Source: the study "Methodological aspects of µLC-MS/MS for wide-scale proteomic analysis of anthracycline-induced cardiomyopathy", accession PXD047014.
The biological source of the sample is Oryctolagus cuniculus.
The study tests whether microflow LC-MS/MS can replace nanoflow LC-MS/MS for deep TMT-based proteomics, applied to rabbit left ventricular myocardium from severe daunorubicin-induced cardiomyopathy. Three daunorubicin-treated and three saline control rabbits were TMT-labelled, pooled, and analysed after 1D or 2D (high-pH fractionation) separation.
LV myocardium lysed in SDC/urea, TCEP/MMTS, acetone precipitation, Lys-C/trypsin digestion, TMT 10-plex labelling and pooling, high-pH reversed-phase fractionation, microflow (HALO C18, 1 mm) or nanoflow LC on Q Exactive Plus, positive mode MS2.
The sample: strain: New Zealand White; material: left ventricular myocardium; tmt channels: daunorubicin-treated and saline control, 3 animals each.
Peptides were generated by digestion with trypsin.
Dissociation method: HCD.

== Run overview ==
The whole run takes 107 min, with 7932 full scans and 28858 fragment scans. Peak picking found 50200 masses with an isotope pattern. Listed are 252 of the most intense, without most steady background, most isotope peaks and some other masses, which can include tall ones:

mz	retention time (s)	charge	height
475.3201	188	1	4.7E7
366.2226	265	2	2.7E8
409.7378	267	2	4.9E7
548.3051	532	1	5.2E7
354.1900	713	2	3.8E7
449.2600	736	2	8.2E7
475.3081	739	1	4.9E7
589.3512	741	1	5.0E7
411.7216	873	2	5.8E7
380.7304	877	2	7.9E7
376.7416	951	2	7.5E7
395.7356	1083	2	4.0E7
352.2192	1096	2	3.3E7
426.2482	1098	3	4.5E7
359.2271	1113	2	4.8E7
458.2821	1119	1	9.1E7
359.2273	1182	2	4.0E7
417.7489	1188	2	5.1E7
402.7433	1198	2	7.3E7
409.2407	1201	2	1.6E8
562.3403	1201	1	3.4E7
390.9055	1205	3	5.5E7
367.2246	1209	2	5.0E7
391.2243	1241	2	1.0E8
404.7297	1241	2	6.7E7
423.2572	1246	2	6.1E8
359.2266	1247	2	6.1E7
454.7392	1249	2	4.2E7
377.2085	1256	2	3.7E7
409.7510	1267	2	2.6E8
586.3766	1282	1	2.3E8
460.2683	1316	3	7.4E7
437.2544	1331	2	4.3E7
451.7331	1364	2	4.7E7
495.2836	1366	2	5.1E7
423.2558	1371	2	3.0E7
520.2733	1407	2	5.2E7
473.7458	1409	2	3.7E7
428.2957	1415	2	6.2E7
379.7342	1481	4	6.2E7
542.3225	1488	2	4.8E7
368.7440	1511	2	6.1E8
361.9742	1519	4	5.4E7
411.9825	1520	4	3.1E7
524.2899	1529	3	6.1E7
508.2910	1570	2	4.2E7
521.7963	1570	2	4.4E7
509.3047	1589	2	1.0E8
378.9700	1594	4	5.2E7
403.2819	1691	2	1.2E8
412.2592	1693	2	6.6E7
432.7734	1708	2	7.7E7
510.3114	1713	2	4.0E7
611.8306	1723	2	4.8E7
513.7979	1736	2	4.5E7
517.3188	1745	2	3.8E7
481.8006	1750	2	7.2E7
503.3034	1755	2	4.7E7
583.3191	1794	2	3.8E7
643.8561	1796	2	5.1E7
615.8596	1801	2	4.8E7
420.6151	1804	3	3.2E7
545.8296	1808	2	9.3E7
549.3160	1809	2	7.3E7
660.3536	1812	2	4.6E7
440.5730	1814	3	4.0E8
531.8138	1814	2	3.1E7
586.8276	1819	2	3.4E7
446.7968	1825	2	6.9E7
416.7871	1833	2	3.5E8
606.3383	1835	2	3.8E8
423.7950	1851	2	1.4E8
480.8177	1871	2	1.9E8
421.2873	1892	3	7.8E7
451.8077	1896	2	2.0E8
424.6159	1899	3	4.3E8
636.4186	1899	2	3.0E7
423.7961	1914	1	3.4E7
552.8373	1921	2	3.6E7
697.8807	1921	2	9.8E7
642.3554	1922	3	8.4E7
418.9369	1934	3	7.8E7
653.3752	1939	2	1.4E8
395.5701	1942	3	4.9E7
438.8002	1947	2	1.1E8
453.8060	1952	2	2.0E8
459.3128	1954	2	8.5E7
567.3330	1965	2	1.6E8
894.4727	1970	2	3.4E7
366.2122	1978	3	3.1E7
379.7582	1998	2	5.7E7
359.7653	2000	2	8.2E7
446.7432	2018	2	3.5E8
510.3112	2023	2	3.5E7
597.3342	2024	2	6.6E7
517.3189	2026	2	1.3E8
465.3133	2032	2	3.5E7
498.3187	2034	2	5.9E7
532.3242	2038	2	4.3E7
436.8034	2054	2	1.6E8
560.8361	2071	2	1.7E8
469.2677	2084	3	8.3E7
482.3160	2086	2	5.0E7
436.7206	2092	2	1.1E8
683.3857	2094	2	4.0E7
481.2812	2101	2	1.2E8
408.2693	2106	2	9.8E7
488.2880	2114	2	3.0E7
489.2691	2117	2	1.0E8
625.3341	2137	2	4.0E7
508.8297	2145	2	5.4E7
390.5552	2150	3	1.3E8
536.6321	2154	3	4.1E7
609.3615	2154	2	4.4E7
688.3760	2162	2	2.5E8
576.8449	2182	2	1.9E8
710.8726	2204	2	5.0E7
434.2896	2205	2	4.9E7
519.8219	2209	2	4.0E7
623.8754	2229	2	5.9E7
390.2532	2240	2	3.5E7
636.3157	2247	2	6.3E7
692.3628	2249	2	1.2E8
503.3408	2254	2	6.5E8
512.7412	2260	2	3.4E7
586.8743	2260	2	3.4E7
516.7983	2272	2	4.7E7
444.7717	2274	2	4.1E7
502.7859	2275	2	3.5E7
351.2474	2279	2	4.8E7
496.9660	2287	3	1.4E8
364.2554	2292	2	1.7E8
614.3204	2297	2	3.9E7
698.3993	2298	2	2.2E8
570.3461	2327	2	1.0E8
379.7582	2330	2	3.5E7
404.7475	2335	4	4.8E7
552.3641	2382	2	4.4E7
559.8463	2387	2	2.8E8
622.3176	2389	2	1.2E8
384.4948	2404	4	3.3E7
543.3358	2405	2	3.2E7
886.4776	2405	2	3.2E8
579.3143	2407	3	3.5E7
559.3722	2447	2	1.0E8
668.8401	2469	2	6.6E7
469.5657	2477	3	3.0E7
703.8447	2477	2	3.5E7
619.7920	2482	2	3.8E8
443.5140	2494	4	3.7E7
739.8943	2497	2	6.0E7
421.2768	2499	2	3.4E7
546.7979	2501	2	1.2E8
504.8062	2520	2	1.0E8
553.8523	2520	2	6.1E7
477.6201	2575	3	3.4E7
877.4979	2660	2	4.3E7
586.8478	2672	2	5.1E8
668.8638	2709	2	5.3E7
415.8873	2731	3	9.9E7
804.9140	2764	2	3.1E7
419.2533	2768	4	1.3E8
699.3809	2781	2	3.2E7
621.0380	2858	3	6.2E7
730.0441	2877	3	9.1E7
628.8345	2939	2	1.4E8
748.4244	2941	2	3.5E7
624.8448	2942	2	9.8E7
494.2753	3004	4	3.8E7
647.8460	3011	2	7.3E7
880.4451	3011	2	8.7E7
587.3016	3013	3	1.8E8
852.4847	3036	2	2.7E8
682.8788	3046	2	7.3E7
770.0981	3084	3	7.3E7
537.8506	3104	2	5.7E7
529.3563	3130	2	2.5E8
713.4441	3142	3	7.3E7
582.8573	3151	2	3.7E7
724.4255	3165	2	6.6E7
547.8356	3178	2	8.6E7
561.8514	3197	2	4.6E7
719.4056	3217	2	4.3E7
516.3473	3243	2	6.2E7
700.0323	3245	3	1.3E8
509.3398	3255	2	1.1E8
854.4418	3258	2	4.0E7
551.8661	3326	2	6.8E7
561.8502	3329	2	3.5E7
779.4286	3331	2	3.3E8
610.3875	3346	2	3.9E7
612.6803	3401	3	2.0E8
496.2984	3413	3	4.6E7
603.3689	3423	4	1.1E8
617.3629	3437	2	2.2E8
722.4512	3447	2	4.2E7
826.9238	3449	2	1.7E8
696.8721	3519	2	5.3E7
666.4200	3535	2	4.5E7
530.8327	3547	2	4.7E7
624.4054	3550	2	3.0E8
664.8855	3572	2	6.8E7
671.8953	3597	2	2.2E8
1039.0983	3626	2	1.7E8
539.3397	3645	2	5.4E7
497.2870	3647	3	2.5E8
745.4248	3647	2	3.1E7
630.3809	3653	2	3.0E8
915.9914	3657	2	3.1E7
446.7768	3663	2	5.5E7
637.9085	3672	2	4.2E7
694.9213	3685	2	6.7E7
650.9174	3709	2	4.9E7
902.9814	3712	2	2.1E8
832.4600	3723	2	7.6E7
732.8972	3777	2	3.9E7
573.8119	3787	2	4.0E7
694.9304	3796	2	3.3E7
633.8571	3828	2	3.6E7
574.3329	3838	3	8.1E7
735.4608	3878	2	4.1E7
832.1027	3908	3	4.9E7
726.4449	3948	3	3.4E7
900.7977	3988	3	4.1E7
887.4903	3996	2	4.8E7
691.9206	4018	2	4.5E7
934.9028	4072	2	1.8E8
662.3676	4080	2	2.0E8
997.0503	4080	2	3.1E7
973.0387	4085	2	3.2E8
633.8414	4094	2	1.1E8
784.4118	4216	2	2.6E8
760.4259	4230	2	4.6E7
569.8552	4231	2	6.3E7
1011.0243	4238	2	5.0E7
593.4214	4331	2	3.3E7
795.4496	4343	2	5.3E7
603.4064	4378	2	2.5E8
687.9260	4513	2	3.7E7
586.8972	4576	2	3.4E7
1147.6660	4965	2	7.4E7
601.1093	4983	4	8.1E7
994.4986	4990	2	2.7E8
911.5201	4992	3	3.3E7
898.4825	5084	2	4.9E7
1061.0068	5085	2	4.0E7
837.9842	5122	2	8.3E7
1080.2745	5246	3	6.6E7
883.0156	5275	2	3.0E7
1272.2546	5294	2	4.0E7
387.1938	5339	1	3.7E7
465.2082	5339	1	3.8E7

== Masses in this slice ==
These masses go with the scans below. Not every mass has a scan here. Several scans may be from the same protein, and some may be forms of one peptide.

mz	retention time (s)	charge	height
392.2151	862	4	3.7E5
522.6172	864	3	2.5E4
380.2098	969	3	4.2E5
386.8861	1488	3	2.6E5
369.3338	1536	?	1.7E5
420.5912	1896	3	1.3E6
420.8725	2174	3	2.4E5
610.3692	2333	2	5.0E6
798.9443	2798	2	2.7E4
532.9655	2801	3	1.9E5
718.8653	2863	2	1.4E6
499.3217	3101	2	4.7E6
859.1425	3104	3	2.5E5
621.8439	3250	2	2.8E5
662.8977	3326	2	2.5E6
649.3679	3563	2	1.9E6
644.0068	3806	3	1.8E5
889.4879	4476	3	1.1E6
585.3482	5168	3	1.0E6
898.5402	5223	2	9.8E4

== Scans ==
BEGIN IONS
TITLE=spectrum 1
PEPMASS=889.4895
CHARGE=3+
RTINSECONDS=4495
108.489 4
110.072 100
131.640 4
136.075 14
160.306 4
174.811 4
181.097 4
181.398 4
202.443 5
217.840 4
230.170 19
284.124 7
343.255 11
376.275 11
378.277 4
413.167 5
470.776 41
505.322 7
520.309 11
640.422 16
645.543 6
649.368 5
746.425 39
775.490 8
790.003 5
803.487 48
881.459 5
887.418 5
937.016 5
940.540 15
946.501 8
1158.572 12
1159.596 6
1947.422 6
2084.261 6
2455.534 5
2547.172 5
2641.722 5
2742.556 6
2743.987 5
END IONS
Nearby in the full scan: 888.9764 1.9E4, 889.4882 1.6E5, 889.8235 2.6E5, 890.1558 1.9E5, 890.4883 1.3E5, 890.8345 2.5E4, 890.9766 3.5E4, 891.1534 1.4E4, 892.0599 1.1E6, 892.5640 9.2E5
Labelled peaks: 376.28 y1 +K[+229.1629]; 505.32 y2 +E; 649.37 y4 +GS; 746.43 y5 +P; 946.50 y7 +AE; 1158.57 y9 +PD; 343.26 b1 +[+229.1629]-L; 640.42 b4 +PSL; 803.49 b5 +Y; 940.54 b6 +H; 470.78 b6++; 520.31 b7++ +V; 775.49 a5; 284.12 internal PDA; 413.17 internal PDAE; 110.07 imm H; 136.08 imm Y; 230.17 cleaved tag
Suggested sequence: [+229.1629]-LPSLYHVLGPTTPDAEPGSEK[+229.1629]
Est. probability: 0.99

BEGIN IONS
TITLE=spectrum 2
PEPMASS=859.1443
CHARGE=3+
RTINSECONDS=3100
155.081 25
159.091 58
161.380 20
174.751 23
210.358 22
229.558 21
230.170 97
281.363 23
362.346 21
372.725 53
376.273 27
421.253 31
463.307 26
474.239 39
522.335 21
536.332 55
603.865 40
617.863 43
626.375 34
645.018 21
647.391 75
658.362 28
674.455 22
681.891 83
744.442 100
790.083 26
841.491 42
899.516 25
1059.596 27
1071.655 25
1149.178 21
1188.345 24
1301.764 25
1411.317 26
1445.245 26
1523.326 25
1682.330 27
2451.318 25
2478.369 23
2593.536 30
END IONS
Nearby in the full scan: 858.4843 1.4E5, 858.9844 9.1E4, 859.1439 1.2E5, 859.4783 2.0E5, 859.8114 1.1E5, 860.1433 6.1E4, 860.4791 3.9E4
Labelled peaks: 376.27 y1 +K[+229.1629]; 463.31 y2 +S; 647.39 y4 +PS; 744.44 y5 +P; 372.73 y5++; 841.49 y6 +P; 421.25 y6++; 674.46 b2 +[+229.1629]-SK[+229.1629]; 1071.66 b6; 536.33 b6++; 617.86 b7++ +Y; 681.89 b8++ +Q; 155.08 internal GP; 159.09 imm W; 230.17 cleaved tag
Suggested sequence: [+229.1629]-SK[+229.1629]PTAQYQWEGPPPSSK[+229.1629]
Est. probability: 0.99

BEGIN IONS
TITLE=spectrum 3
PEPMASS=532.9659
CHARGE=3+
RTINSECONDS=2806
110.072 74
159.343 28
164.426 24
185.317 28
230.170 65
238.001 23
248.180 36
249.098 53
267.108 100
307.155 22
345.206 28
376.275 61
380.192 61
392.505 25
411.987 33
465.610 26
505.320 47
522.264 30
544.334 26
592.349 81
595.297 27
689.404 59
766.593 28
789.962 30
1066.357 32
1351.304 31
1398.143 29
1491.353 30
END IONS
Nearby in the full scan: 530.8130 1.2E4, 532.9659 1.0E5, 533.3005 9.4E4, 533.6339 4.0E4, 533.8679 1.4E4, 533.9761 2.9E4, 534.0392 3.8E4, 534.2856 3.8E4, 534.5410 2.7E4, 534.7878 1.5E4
Labelled peaks: 376.28 y1 +K[+229.1629]; 505.32 y2 +E; 592.35 y3 +S; 689.40 y4 +P; 345.21 y4++; 267.11 b2 +EH; 380.19 b3 +I; 522.26 b5 +AA; 249.10 b2-H2O; 110.07 imm H; 230.17 cleaved tag
Suggested sequence: EHIAASVSIPSEK[+229.1629]
Est. probability: 0.99

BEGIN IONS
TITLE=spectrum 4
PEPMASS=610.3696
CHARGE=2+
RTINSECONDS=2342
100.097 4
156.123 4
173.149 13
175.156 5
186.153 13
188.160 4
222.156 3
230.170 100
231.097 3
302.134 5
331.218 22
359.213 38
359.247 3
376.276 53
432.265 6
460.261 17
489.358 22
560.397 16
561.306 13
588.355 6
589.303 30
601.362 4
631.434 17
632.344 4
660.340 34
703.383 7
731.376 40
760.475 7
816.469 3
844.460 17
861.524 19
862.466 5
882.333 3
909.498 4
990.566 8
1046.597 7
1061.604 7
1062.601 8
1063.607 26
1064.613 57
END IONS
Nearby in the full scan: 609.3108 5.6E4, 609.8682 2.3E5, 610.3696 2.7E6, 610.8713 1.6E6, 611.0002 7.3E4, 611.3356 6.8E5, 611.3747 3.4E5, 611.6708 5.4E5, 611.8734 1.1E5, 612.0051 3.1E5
Labelled peaks: 376.28 y1 +K[+229.1629]; 489.36 y2 +L; 560.40 y3 +A; 631.43 y4 +A; 760.48 y5 +E; 861.52 y6 +T; 359.21 b1 +[+229.1629]-E; 460.26 b2 +T; 589.30 b3 +E; 660.34 b4 +A; 731.38 b5 +A; 844.46 b6 +L; 359.25 y1-NH3; 331.22 a1; 432.27 a2; 561.31 a3; 632.34 a4; 703.38 a5; 816.47 a6; 601.36 prec-H2O++; 231.10 internal TE; 302.13 internal TEA; 230.17 cleaved tag
Suggested sequence: [+229.1629]-ETEAALK[+229.1629]
Est. probability: 0.99

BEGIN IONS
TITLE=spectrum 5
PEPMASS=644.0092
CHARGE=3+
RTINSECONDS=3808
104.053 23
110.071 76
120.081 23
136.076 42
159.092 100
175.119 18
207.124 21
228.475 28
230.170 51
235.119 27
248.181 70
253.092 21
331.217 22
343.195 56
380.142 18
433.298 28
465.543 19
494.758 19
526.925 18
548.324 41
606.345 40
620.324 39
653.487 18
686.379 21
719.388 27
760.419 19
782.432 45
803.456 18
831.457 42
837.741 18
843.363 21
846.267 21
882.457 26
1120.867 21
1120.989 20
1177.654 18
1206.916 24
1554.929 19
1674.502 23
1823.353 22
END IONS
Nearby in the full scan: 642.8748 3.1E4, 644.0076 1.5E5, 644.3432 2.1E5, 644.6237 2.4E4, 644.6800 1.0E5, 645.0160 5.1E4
Labelled peaks: 433.30 y2 +GK[+229.1629]; 548.32 y3 +D; 343.20 y4++ +H; 782.43 y5 +P; 331.22 b1 +[+229.1629]-T; 606.35 b3 +FQ; 760.42 b5 +PG; 831.46 b6 +A; 803.46 a6; 207.12 internal PH-CO; 235.12 internal PH; 253.09 internal HD; 104.05 imm M; 110.07 imm H; 120.08 imm F; 159.09 imm W; 230.17 cleaved tag
Suggested sequence: [+229.1629]-TFQPGAWMPHDGK[+229.1629]
Est. probability: 0.99

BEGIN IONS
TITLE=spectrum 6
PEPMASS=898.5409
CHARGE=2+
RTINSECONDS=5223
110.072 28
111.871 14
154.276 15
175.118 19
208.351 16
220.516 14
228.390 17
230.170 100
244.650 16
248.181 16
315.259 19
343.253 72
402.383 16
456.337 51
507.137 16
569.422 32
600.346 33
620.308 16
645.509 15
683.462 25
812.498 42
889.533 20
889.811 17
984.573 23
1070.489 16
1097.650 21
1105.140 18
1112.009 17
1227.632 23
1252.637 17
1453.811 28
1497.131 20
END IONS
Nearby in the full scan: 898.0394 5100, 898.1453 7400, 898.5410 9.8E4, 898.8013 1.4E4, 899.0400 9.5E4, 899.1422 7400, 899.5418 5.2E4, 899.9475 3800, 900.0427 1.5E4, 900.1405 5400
Labelled peaks: 175.12 y1 +R; 600.35 y6; 812.50 y8 +LV; 1453.81 y13; 343.25 b1 +[+229.1629]-L; 456.34 b2 +L; 569.42 b3 +I; 683.46 b4 +N; 984.57 b6 +WD; 1097.65 b7 +L; 315.26 a1; 889.53 prec-H2O++; 230.17 cleaved tag
Suggested sequence: [+229.1629]-LLINWDLVGPLASR
Est. probability: 0.99

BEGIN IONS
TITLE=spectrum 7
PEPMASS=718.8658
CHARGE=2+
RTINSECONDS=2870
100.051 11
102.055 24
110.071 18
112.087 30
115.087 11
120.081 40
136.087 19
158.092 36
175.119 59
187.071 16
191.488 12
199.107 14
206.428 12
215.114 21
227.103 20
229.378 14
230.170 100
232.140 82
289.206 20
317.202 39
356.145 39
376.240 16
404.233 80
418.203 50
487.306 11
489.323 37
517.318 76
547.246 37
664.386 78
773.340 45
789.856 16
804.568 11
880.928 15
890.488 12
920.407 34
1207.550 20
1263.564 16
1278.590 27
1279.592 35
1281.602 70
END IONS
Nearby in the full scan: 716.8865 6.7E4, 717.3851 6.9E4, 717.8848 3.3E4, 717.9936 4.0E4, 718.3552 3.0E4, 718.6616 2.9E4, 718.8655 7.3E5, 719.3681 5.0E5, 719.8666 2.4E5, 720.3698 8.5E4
Labelled peaks: 175.12 y1 +R; 232.14 y2 +G; 418.20 y4 +GE; 547.25 y5 +E; 773.34 y7 +PE; 920.41 y8 +F; 317.20 b1 +[+229.1629]-S; 404.23 b2 +S; 517.32 b3 +I; 664.39 b4 +F; 890.49 b6 +PE; 158.09 y1-NH3; 215.11 y2-NH3; 289.21 a1; 376.24 a2; 489.32 a3; 187.07 internal EG; 199.11 internal PE-CO; 227.10 internal PE; 356.15 internal PEE; 102.06 imm E; 112.09 imm R-NH3; 120.08 imm F; 230.17 cleaved tag
Suggested sequence: [+229.1629]-SSIFPEEGEGR
Est. probability: 0.99

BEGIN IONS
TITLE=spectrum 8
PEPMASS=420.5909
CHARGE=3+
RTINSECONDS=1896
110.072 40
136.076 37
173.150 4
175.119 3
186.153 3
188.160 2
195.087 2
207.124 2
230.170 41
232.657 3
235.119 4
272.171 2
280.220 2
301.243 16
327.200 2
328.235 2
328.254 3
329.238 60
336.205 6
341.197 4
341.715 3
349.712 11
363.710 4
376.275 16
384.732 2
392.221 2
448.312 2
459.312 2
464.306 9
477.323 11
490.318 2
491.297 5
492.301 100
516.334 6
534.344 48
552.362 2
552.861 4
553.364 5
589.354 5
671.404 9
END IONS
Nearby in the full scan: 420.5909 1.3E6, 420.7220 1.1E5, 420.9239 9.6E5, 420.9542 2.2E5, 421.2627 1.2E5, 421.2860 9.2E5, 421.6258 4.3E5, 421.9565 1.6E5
Labelled peaks: 376.28 y1 +K[+229.1629]; 477.32 y2 +T; 534.34 y3 +G; 671.40 y4 +H; 336.21 y4++; 384.73 y5++ +P; 329.24 b1 +[+229.1629]-V; 492.30 b2 +Y; 589.35 b3 +P; 363.71 b4++ +H; 392.22 b5++ +G; 459.31 y2-H2O; 516.33 y3-H2O; 327.20 y4-H2O++; 301.24 a1; 464.31 a2; 195.09 internal HG; 207.12 internal PH-CO; 235.12 internal PH; 110.07 imm H; 136.08 imm Y; 230.17 cleaved tag
Suggested sequence: [+229.1629]-VYPHGTK[+229.1629]
Est. probability: 0.99

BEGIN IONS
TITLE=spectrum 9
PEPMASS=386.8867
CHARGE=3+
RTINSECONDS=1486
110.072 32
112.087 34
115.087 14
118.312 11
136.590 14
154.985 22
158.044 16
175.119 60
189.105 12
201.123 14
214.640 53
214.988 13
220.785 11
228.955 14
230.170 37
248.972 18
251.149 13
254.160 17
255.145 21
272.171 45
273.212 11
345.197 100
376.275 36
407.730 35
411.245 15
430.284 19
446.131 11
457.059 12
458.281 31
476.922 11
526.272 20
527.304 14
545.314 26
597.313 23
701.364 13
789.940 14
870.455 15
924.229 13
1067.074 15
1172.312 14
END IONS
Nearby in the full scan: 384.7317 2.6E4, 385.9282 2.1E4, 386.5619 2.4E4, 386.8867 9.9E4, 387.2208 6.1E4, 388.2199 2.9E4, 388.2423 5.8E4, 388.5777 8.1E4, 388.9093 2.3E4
Labelled peaks: 175.12 y1 +R; 272.17 y2 +P; 136.59 y2++; 214.64 y3++ +R; 701.36 y6 +SAD; 407.73 y7++ +L; 345.20 b1 +[+229.1629]-D; 458.28 b2 +L; 545.31 b3 +S; 254.16 y2-H2O; 255.15 y2-NH3; 411.25 y3-NH3; 526.27 y4-NH3; 597.31 y5-NH3; 527.30 b3-H2O; 870.46 b6-NH3; 430.28 a2; 201.12 internal LS; 112.09 imm R-NH3; 230.17 cleaved tag
Suggested sequence: [+229.1629]-DLSADRPR
Est. probability: 0.98

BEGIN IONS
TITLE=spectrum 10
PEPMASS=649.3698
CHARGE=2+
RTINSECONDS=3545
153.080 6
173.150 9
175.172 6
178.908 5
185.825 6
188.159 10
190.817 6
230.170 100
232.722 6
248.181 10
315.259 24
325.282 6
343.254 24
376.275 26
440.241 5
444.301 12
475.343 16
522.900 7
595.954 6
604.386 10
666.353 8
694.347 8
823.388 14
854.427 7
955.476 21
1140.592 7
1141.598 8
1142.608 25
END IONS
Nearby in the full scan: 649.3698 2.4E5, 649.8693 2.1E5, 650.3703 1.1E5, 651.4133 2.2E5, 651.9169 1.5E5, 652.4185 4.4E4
Labelled peaks: 376.28 y1 +K[+229.1629]; 475.34 y2 +V; 604.39 y3 +E; 854.43 y5 +C[+45.9877]T; 955.48 y6 +T; 343.25 b1 +[+229.1629]-L; 444.30 b2 +T; 694.35 b4 +C[+45.9877]T; 823.39 b5 +E; 315.26 a1; 666.35 a4; 230.17 cleaved tag
Suggested sequence: [+229.1629]-LTC[+45.9877]TEVK[+229.1629]
Est. probability: 0.99

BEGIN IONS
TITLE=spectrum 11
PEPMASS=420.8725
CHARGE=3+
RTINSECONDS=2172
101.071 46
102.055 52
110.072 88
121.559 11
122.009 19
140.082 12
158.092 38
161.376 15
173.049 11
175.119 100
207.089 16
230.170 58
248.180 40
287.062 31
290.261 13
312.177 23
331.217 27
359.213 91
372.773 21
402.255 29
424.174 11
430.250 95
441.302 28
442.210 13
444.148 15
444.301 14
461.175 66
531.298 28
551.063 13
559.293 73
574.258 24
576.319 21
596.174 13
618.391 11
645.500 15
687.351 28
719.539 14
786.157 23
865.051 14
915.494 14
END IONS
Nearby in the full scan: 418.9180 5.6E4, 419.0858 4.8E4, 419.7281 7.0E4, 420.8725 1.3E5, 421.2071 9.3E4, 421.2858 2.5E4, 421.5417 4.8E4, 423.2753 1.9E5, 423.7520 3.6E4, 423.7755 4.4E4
Labelled peaks: 175.12 y1 +R; 312.18 y2 +H; 461.18 y3 +C[+45.9877]; 574.26 y4 +L; 359.21 b1 +[+229.1629]-E; 430.25 b2 +A; 559.29 b3 +E; 687.35 b4 +Q; 158.09 y1-NH3; 444.15 y3-NH3; 331.22 a1; 402.26 a2; 531.30 a3; 287.06 internal C[+45.9877]H; 101.07 imm Q; 102.06 imm E; 110.07 imm H; 230.17 cleaved tag
Suggested sequence: [+229.1629]-EAEQLC[+45.9877]HR
Est. probability: 0.99

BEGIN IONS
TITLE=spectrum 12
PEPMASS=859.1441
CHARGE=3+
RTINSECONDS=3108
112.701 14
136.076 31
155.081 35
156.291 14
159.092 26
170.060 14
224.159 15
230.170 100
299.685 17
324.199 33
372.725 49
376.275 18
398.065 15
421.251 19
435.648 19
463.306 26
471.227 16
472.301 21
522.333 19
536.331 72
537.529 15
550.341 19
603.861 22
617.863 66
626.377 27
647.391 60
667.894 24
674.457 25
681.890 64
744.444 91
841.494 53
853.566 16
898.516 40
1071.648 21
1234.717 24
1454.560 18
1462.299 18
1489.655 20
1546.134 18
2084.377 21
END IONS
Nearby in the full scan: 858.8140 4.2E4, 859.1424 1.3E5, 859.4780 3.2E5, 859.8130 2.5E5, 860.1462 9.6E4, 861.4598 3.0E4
Same precursor as scan 2 and at about the same time. Recurring here: scan 2's b8++, y1, y2, y4, y5, y5++, y6 and y6++.
Labelled peaks: 376.28 y1 +K[+229.1629]; 463.31 y2 +S; 550.34 y3 +S; 647.39 y4 +P; 324.20 y4++; 744.44 y5 +P; 372.73 y5++; 841.49 y6 +P; 421.25 y6++; 898.52 y7 +G; 674.46 b2 +[+229.1629]-SK[+229.1629]; 472.30 b5++ +PTA; 1071.65 b6 +Q; 536.33 b6++; 1234.72 b7 +Y; 617.86 b7++; 681.89 b8++ +Q; 155.08 internal GP; 136.08 imm Y; 159.09 imm W; 230.17 cleaved tag
Suggested sequence: [+229.1629]-SK[+229.1629]PTAQYQWEGPPPSSK[+229.1629]
Est. probability: 0.99

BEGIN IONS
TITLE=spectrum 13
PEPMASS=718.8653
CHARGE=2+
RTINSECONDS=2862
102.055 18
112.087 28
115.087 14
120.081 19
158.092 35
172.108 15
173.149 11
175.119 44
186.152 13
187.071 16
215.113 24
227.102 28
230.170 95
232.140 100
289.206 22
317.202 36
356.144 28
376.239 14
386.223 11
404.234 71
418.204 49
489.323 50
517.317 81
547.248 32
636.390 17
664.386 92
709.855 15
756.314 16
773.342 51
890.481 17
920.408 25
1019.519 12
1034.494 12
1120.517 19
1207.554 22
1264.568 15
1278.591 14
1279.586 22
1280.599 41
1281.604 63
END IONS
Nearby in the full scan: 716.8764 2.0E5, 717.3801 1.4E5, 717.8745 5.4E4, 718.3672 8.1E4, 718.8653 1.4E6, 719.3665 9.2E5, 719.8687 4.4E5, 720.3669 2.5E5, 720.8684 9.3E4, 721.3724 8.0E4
The same precursor as scan 7 and at about the same time. The peaks in common include that scan's b4, b6, y1, y2, y4, y5, y7 and y8.
Labelled peaks: 175.12 y1 +R; 232.14 y2 +G; 418.20 y4 +GE; 547.25 y5 +E; 773.34 y7 +PE; 920.41 y8 +F; 1120.52 y10 +SI; 317.20 b1 +[+229.1629]-S; 404.23 b2 +S; 517.32 b3 +I; 664.39 b4 +F; 890.48 b6 +PE; 1019.52 b7 +E; 158.09 y1-NH3; 215.11 y2-NH3; 756.31 y7-NH3; 386.22 b2-H2O; 289.21 a1; 376.24 a2; 489.32 a3; 636.39 a4; 709.86 prec-H2O++; 187.07 internal EG; 227.10 internal PE; 356.14 internal PEE; 102.06 imm E; 112.09 imm R-NH3; 120.08 imm F; 230.17 cleaved tag
Suggested sequence: [+229.1629]-SSIFPEEGEGR
Est. probability: 0.99

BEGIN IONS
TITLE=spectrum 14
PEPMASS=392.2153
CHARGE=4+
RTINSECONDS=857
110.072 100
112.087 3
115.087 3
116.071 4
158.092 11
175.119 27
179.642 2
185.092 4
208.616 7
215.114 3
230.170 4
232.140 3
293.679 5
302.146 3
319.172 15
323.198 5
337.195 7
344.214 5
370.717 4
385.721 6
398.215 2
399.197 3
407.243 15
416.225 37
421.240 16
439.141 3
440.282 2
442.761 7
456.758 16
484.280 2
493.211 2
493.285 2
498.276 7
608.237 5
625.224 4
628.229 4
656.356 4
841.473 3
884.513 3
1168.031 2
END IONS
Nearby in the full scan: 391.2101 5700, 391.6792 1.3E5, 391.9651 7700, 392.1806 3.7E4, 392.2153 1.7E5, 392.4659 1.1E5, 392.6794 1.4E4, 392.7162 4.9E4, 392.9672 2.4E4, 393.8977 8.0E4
Labelled peaks: 175.12 y1 +R; 232.14 y2 +G; 319.17 y3 +S; 416.23 y4 +P; 208.62 y4++; 293.68 b3++ +[+229.1629]-RAE; 337.20 b4++ +S; 385.72 b5++ +P; 841.47 b6 +A; 421.24 b6++; 456.76 b7++ +A; 158.09 y1-NH3; 215.11 y2-NH3; 302.15 y3-NH3; 398.22 y4-H2O; 399.20 y4-NH3; 440.28 b2-NH3; 656.36 b4-NH3; 498.28 b8-H2O++; 185.09 internal SP; 110.07 imm H; 112.09 imm R-NH3; 230.17 cleaved tag
Suggested sequence: [+229.1629]-RAESPAATHPSGR
Est. probability: 0.99

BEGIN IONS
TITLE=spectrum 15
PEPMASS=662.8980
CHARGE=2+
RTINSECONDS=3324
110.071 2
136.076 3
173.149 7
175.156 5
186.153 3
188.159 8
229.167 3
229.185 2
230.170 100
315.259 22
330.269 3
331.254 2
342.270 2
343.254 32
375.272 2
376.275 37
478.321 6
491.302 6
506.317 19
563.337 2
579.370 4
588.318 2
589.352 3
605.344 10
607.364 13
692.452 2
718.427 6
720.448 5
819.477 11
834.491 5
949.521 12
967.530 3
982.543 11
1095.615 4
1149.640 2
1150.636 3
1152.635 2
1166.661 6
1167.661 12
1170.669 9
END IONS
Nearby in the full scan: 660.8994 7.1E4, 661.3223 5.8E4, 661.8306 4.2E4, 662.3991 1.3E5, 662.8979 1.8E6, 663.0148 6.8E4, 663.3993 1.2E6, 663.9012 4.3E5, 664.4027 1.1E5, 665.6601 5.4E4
Labelled peaks: 376.28 y1 +K[+229.1629]; 491.30 y2 +D; 605.34 y3 +N; 718.43 y4 +L; 819.48 y5 +T; 982.54 y6 +Y; 343.25 b1 +[+229.1629]-L; 506.32 b2 +Y; 607.36 b3 +T; 720.45 b4 +L; 834.49 b5 +N; 949.52 b6 +D; 588.32 y3-NH3; 589.35 b3-H2O; 315.26 a1; 478.32 a2; 579.37 a3; 692.45 a4; 136.08 imm Y; 230.17 cleaved tag
Suggested sequence: [+229.1629]-LYTLNDK[+229.1629]
Est. probability: 0.99

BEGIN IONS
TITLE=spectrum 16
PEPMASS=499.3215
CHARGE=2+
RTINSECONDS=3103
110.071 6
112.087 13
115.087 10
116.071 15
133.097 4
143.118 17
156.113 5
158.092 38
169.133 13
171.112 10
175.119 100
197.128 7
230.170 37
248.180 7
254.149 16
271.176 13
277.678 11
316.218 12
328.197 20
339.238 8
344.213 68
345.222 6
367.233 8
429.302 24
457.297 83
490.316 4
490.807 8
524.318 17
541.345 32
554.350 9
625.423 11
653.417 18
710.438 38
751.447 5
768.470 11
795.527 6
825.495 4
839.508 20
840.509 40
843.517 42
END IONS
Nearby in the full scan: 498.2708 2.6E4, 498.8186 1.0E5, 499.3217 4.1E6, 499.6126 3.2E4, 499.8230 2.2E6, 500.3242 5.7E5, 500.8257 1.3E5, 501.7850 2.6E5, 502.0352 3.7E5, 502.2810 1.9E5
Labelled peaks: 175.12 y1 +R; 345.22 y3 +GL; 541.35 y5 +PV; 271.18 y5++; 344.21 b1 +[+229.1629]-N; 457.30 b2 +L; 554.35 b3 +P; 653.42 b4 +V; 710.44 b5 +G; 158.09 y1-NH3; 328.20 y3-NH3; 524.32 y5-NH3; 316.22 a1; 429.30 a2; 625.42 a4; 490.32 prec-H2O++; 490.81 prec-NH3++; 143.12 internal GL-CO; 169.13 internal PV-CO; 171.11 internal GL; 197.13 internal PV; 254.15 internal PVG; 367.23 internal LPVG; 112.09 imm R-NH3; 230.17 cleaved tag
Suggested sequence: [+229.1629]-NLPVGLR
Est. probability: 0.95

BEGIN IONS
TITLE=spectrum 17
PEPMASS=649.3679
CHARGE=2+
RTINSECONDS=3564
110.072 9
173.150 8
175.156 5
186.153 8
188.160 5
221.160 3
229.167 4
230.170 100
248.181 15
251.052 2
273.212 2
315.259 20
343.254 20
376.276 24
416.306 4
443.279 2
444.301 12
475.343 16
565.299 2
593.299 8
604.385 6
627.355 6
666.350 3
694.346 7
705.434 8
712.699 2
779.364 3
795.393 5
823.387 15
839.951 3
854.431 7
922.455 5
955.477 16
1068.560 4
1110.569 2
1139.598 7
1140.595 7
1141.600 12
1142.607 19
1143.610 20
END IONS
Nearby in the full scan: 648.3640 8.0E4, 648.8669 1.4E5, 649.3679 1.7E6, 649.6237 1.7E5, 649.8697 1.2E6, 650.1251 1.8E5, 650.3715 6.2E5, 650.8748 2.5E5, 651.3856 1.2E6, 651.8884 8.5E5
Same precursor as scan 10 and at about the same time. The peaks in common include scan 10's b2, b4, b5, y1, y2, y3, y5 and y6.
Labelled peaks: 376.28 y1 +K[+229.1629]; 475.34 y2 +V; 604.39 y3 +E; 705.43 y4 +T; 854.43 y5 +C[+45.9877]; 955.48 y6 +T; 343.25 b1 +[+229.1629]-L; 444.30 b2 +T; 593.30 b3 +C[+45.9877]; 694.35 b4 +T; 823.39 b5 +E; 922.46 b6 +V; 315.26 a1; 416.31 a2; 565.30 a3; 666.35 a4; 795.39 a5; 230.17 cleaved tag
Suggested sequence: [+229.1629]-LTC[+45.9877]TEVK[+229.1629]
Est. probability: 0.99

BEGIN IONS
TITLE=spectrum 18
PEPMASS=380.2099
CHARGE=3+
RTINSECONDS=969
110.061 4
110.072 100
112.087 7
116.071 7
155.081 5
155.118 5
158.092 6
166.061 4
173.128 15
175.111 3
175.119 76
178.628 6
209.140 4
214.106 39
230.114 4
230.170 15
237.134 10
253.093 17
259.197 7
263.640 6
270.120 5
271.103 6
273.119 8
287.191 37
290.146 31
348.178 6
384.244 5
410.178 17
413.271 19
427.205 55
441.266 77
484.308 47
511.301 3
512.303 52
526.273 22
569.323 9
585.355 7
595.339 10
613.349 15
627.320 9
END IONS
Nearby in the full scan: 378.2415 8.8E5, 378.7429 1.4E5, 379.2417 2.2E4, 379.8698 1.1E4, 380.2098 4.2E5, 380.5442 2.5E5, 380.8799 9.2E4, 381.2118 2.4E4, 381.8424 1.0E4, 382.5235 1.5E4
Labelled peaks: 175.12 y1 +R; 290.15 y2 +D; 427.21 y3 +H; 214.11 y3++; 526.27 y4 +V; 263.64 y4++; 627.32 y5 +T; 287.19 b1 +[+229.1629]-G; 384.24 b2 +P; 441.27 b3 +G; 512.30 b4 +A; 613.35 b5 +T; 158.09 y1-NH3; 273.12 y2-NH3; 410.18 y3-NH3; 595.34 b5-H2O; 259.20 a1; 413.27 a3; 484.31 a4; 585.36 a5; 155.08 internal PG; 209.14 internal VH-CO; 230.11 internal GAT; 237.13 internal VH; 253.09 internal HD; 110.07 imm H; 112.09 imm R-NH3; 230.17 cleaved tag
Suggested sequence: [+229.1629]-GPGATVHDR
Est. probability: 0.99

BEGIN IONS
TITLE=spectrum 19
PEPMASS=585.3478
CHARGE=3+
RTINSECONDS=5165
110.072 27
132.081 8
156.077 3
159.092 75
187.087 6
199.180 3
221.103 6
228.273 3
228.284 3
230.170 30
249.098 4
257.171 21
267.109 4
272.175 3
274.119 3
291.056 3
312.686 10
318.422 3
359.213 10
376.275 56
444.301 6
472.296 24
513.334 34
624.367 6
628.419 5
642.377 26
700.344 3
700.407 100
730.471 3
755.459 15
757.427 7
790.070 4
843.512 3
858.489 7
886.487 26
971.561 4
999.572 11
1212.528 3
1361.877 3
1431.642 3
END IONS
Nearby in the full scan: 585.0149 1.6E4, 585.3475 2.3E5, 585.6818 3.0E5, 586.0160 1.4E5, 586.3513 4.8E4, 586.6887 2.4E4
Labelled peaks: 376.28 y1 +K[+229.1629]; 513.33 y2 +H; 257.17 y2++; 642.38 y3 +E; 755.46 y4 +I; 359.21 b1 +[+229.1629]-E; 472.30 b2 +L; 700.41 b4 +ID; 886.49 b5 +W; 999.57 b6 +L; 624.37 y3-H2O; 312.69 y3-H2O++; 444.30 a2; 858.49 a5; 249.10 internal EH-H2O; 267.11 internal EH; 110.07 imm H; 159.09 imm W; 230.17 cleaved tag
Suggested sequence: [+229.1629]-ELIDWLIEHK[+229.1629]
Est. probability: 0.99

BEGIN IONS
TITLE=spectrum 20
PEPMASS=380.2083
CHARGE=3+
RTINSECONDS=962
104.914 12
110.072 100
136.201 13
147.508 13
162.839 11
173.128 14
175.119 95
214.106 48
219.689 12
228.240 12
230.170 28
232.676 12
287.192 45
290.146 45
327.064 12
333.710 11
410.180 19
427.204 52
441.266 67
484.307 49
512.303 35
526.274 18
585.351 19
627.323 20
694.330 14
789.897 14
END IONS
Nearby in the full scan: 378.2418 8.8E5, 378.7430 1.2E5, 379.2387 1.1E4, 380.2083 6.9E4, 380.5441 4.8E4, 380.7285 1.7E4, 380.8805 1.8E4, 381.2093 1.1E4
The same precursor as scan 18 and at about the same time. Recurring here: scan 18's b3, b4, y1, y2, y3, y3++, y4 and y5.
Labelled peaks: 175.12 y1 +R; 290.15 y2 +D; 427.20 y3 +H; 214.11 y3++; 526.27 y4 +V; 627.32 y5 +T; 287.19 b1 +[+229.1629]-G; 441.27 b3 +PG; 512.30 b4 +A; 410.18 y3-NH3; 484.31 a4; 110.07 imm H; 230.17 cleaved tag
Suggested sequence: [+229.1629]-GPGATVHDR
Est. probability: 0.90

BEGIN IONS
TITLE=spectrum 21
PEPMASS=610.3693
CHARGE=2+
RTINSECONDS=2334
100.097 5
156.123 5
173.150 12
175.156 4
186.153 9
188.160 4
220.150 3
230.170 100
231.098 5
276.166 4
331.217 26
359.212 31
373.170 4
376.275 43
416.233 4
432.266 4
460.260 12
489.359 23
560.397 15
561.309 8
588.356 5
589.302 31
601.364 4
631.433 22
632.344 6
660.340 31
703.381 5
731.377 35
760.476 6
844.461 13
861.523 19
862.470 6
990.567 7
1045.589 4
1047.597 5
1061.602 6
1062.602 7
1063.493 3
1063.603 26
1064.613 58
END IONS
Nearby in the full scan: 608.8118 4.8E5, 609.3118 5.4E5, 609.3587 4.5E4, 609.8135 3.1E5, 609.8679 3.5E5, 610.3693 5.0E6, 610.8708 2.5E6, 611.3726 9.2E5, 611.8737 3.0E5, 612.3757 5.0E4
The same precursor as scan 4 and at about the same time. Recurring here: scan 4's b5, b6, y1, y2, y3, y4, y5 and y6.
Labelled peaks: 376.28 y1 +K[+229.1629]; 489.36 y2 +L; 560.40 y3 +A; 631.43 y4 +A; 760.48 y5 +E; 861.52 y6 +T; 359.21 b1 +[+229.1629]-E; 460.26 b2 +T; 589.30 b3 +E; 660.34 b4 +A; 731.38 b5 +A; 844.46 b6 +L; 331.22 a1; 432.27 a2; 561.31 a3; 632.34 a4; 703.38 a5; 601.36 prec-H2O++; 231.10 internal TE; 373.17 internal TEAA; 230.17 cleaved tag
Suggested sequence: [+229.1629]-ETEAALK[+229.1629]
Est. probability: 0.99

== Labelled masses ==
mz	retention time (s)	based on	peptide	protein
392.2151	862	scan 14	[+229.1629]-RAESPAATHPSGR	LMOD2
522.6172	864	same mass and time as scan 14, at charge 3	[+229.1629]-RAESPAATHPSGR	LMOD2
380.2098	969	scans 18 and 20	[+229.1629]-GPGATVHDR	BAG6
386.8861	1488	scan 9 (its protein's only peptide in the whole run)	[+229.1629]-DLSADRPR	ZFP36L1 (rests on one peptide)
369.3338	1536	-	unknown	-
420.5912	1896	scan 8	[+229.1629]-VYPHGTK[+229.1629]	Complement factor H (A0A5F9DPA3)
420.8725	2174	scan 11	[+229.1629]-EAEQLC[+45.9877]HR	DEPTOR
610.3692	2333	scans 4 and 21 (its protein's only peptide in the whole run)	[+229.1629]-ETEAALK[+229.1629]	ITIH3 (rests on one peptide)
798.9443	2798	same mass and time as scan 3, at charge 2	EHIAASVSIPSEK[+229.1629]	BAG6
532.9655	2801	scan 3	EHIAASVSIPSEK[+229.1629]	BAG6
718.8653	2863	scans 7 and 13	[+229.1629]-SSIFPEEGEGR	Complement factor H (A0A5F9DPA3)
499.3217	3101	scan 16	[+229.1629]-NLPVGLR	LMOD2
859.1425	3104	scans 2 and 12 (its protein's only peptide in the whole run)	[+229.1629]-SK[+229.1629]PTAQYQWEGPPPSSK[+229.1629]	V-set and immunoglobulin domain-containing protein 2 (A0A5F9C0V9) (rests on one peptide)
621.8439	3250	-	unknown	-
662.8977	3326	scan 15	[+229.1629]-LYTLNDK[+229.1629]	POPDC2
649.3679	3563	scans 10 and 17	[+229.1629]-LTC[+45.9877]TEVK[+229.1629]	Complement factor H (A0A5F9DPA3)
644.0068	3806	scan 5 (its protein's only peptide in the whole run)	[+229.1629]-TFQPGAWMPHDGK[+229.1629]	NDUFAF2 (rests on one peptide)
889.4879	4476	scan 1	[+229.1629]-LPSLYHVLGPTTPDAEPGSEK[+229.1629]	POPDC2
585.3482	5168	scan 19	[+229.1629]-ELIDWLIEHK[+229.1629]	DEPTOR
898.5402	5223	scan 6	[+229.1629]-LLINWDLVGPLASR	SIRT3

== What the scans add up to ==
- Scans 1 and 15: 2 peptides of Popeye domain cAMP effector 2 (POPDC2, G1SXD2). These scans cover residues 246-252 and 265-285 of its 364 residues.
- Scans 3, 18 and 20: 2 peptides of Large proline-rich protein BAG6 (BAG6, G1SU30). These scans cover residues 44-56 and 119-127 of its 1162 residues.
- Scans 7, 8, 10, 13 and 17: 3 peptides of Complement factor H (LOC100340175, A0A5F9DPA3). These scans cover residues 801-807 and 883-900 of its 1806 residues.
- Scans 11 and 19: 2 peptides of DEP domain-containing mTOR-interacting protein (DEPTOR, A0A5F9DDJ3). These scans cover residues 157-166 and 274-281 of its 498 residues.
- Scans 14 and 16: 2 peptides of Leiomodin-2 (LMOD2, A0A5F9CAR8). These scans cover residues 45-51 and 206-218 of its 579 residues.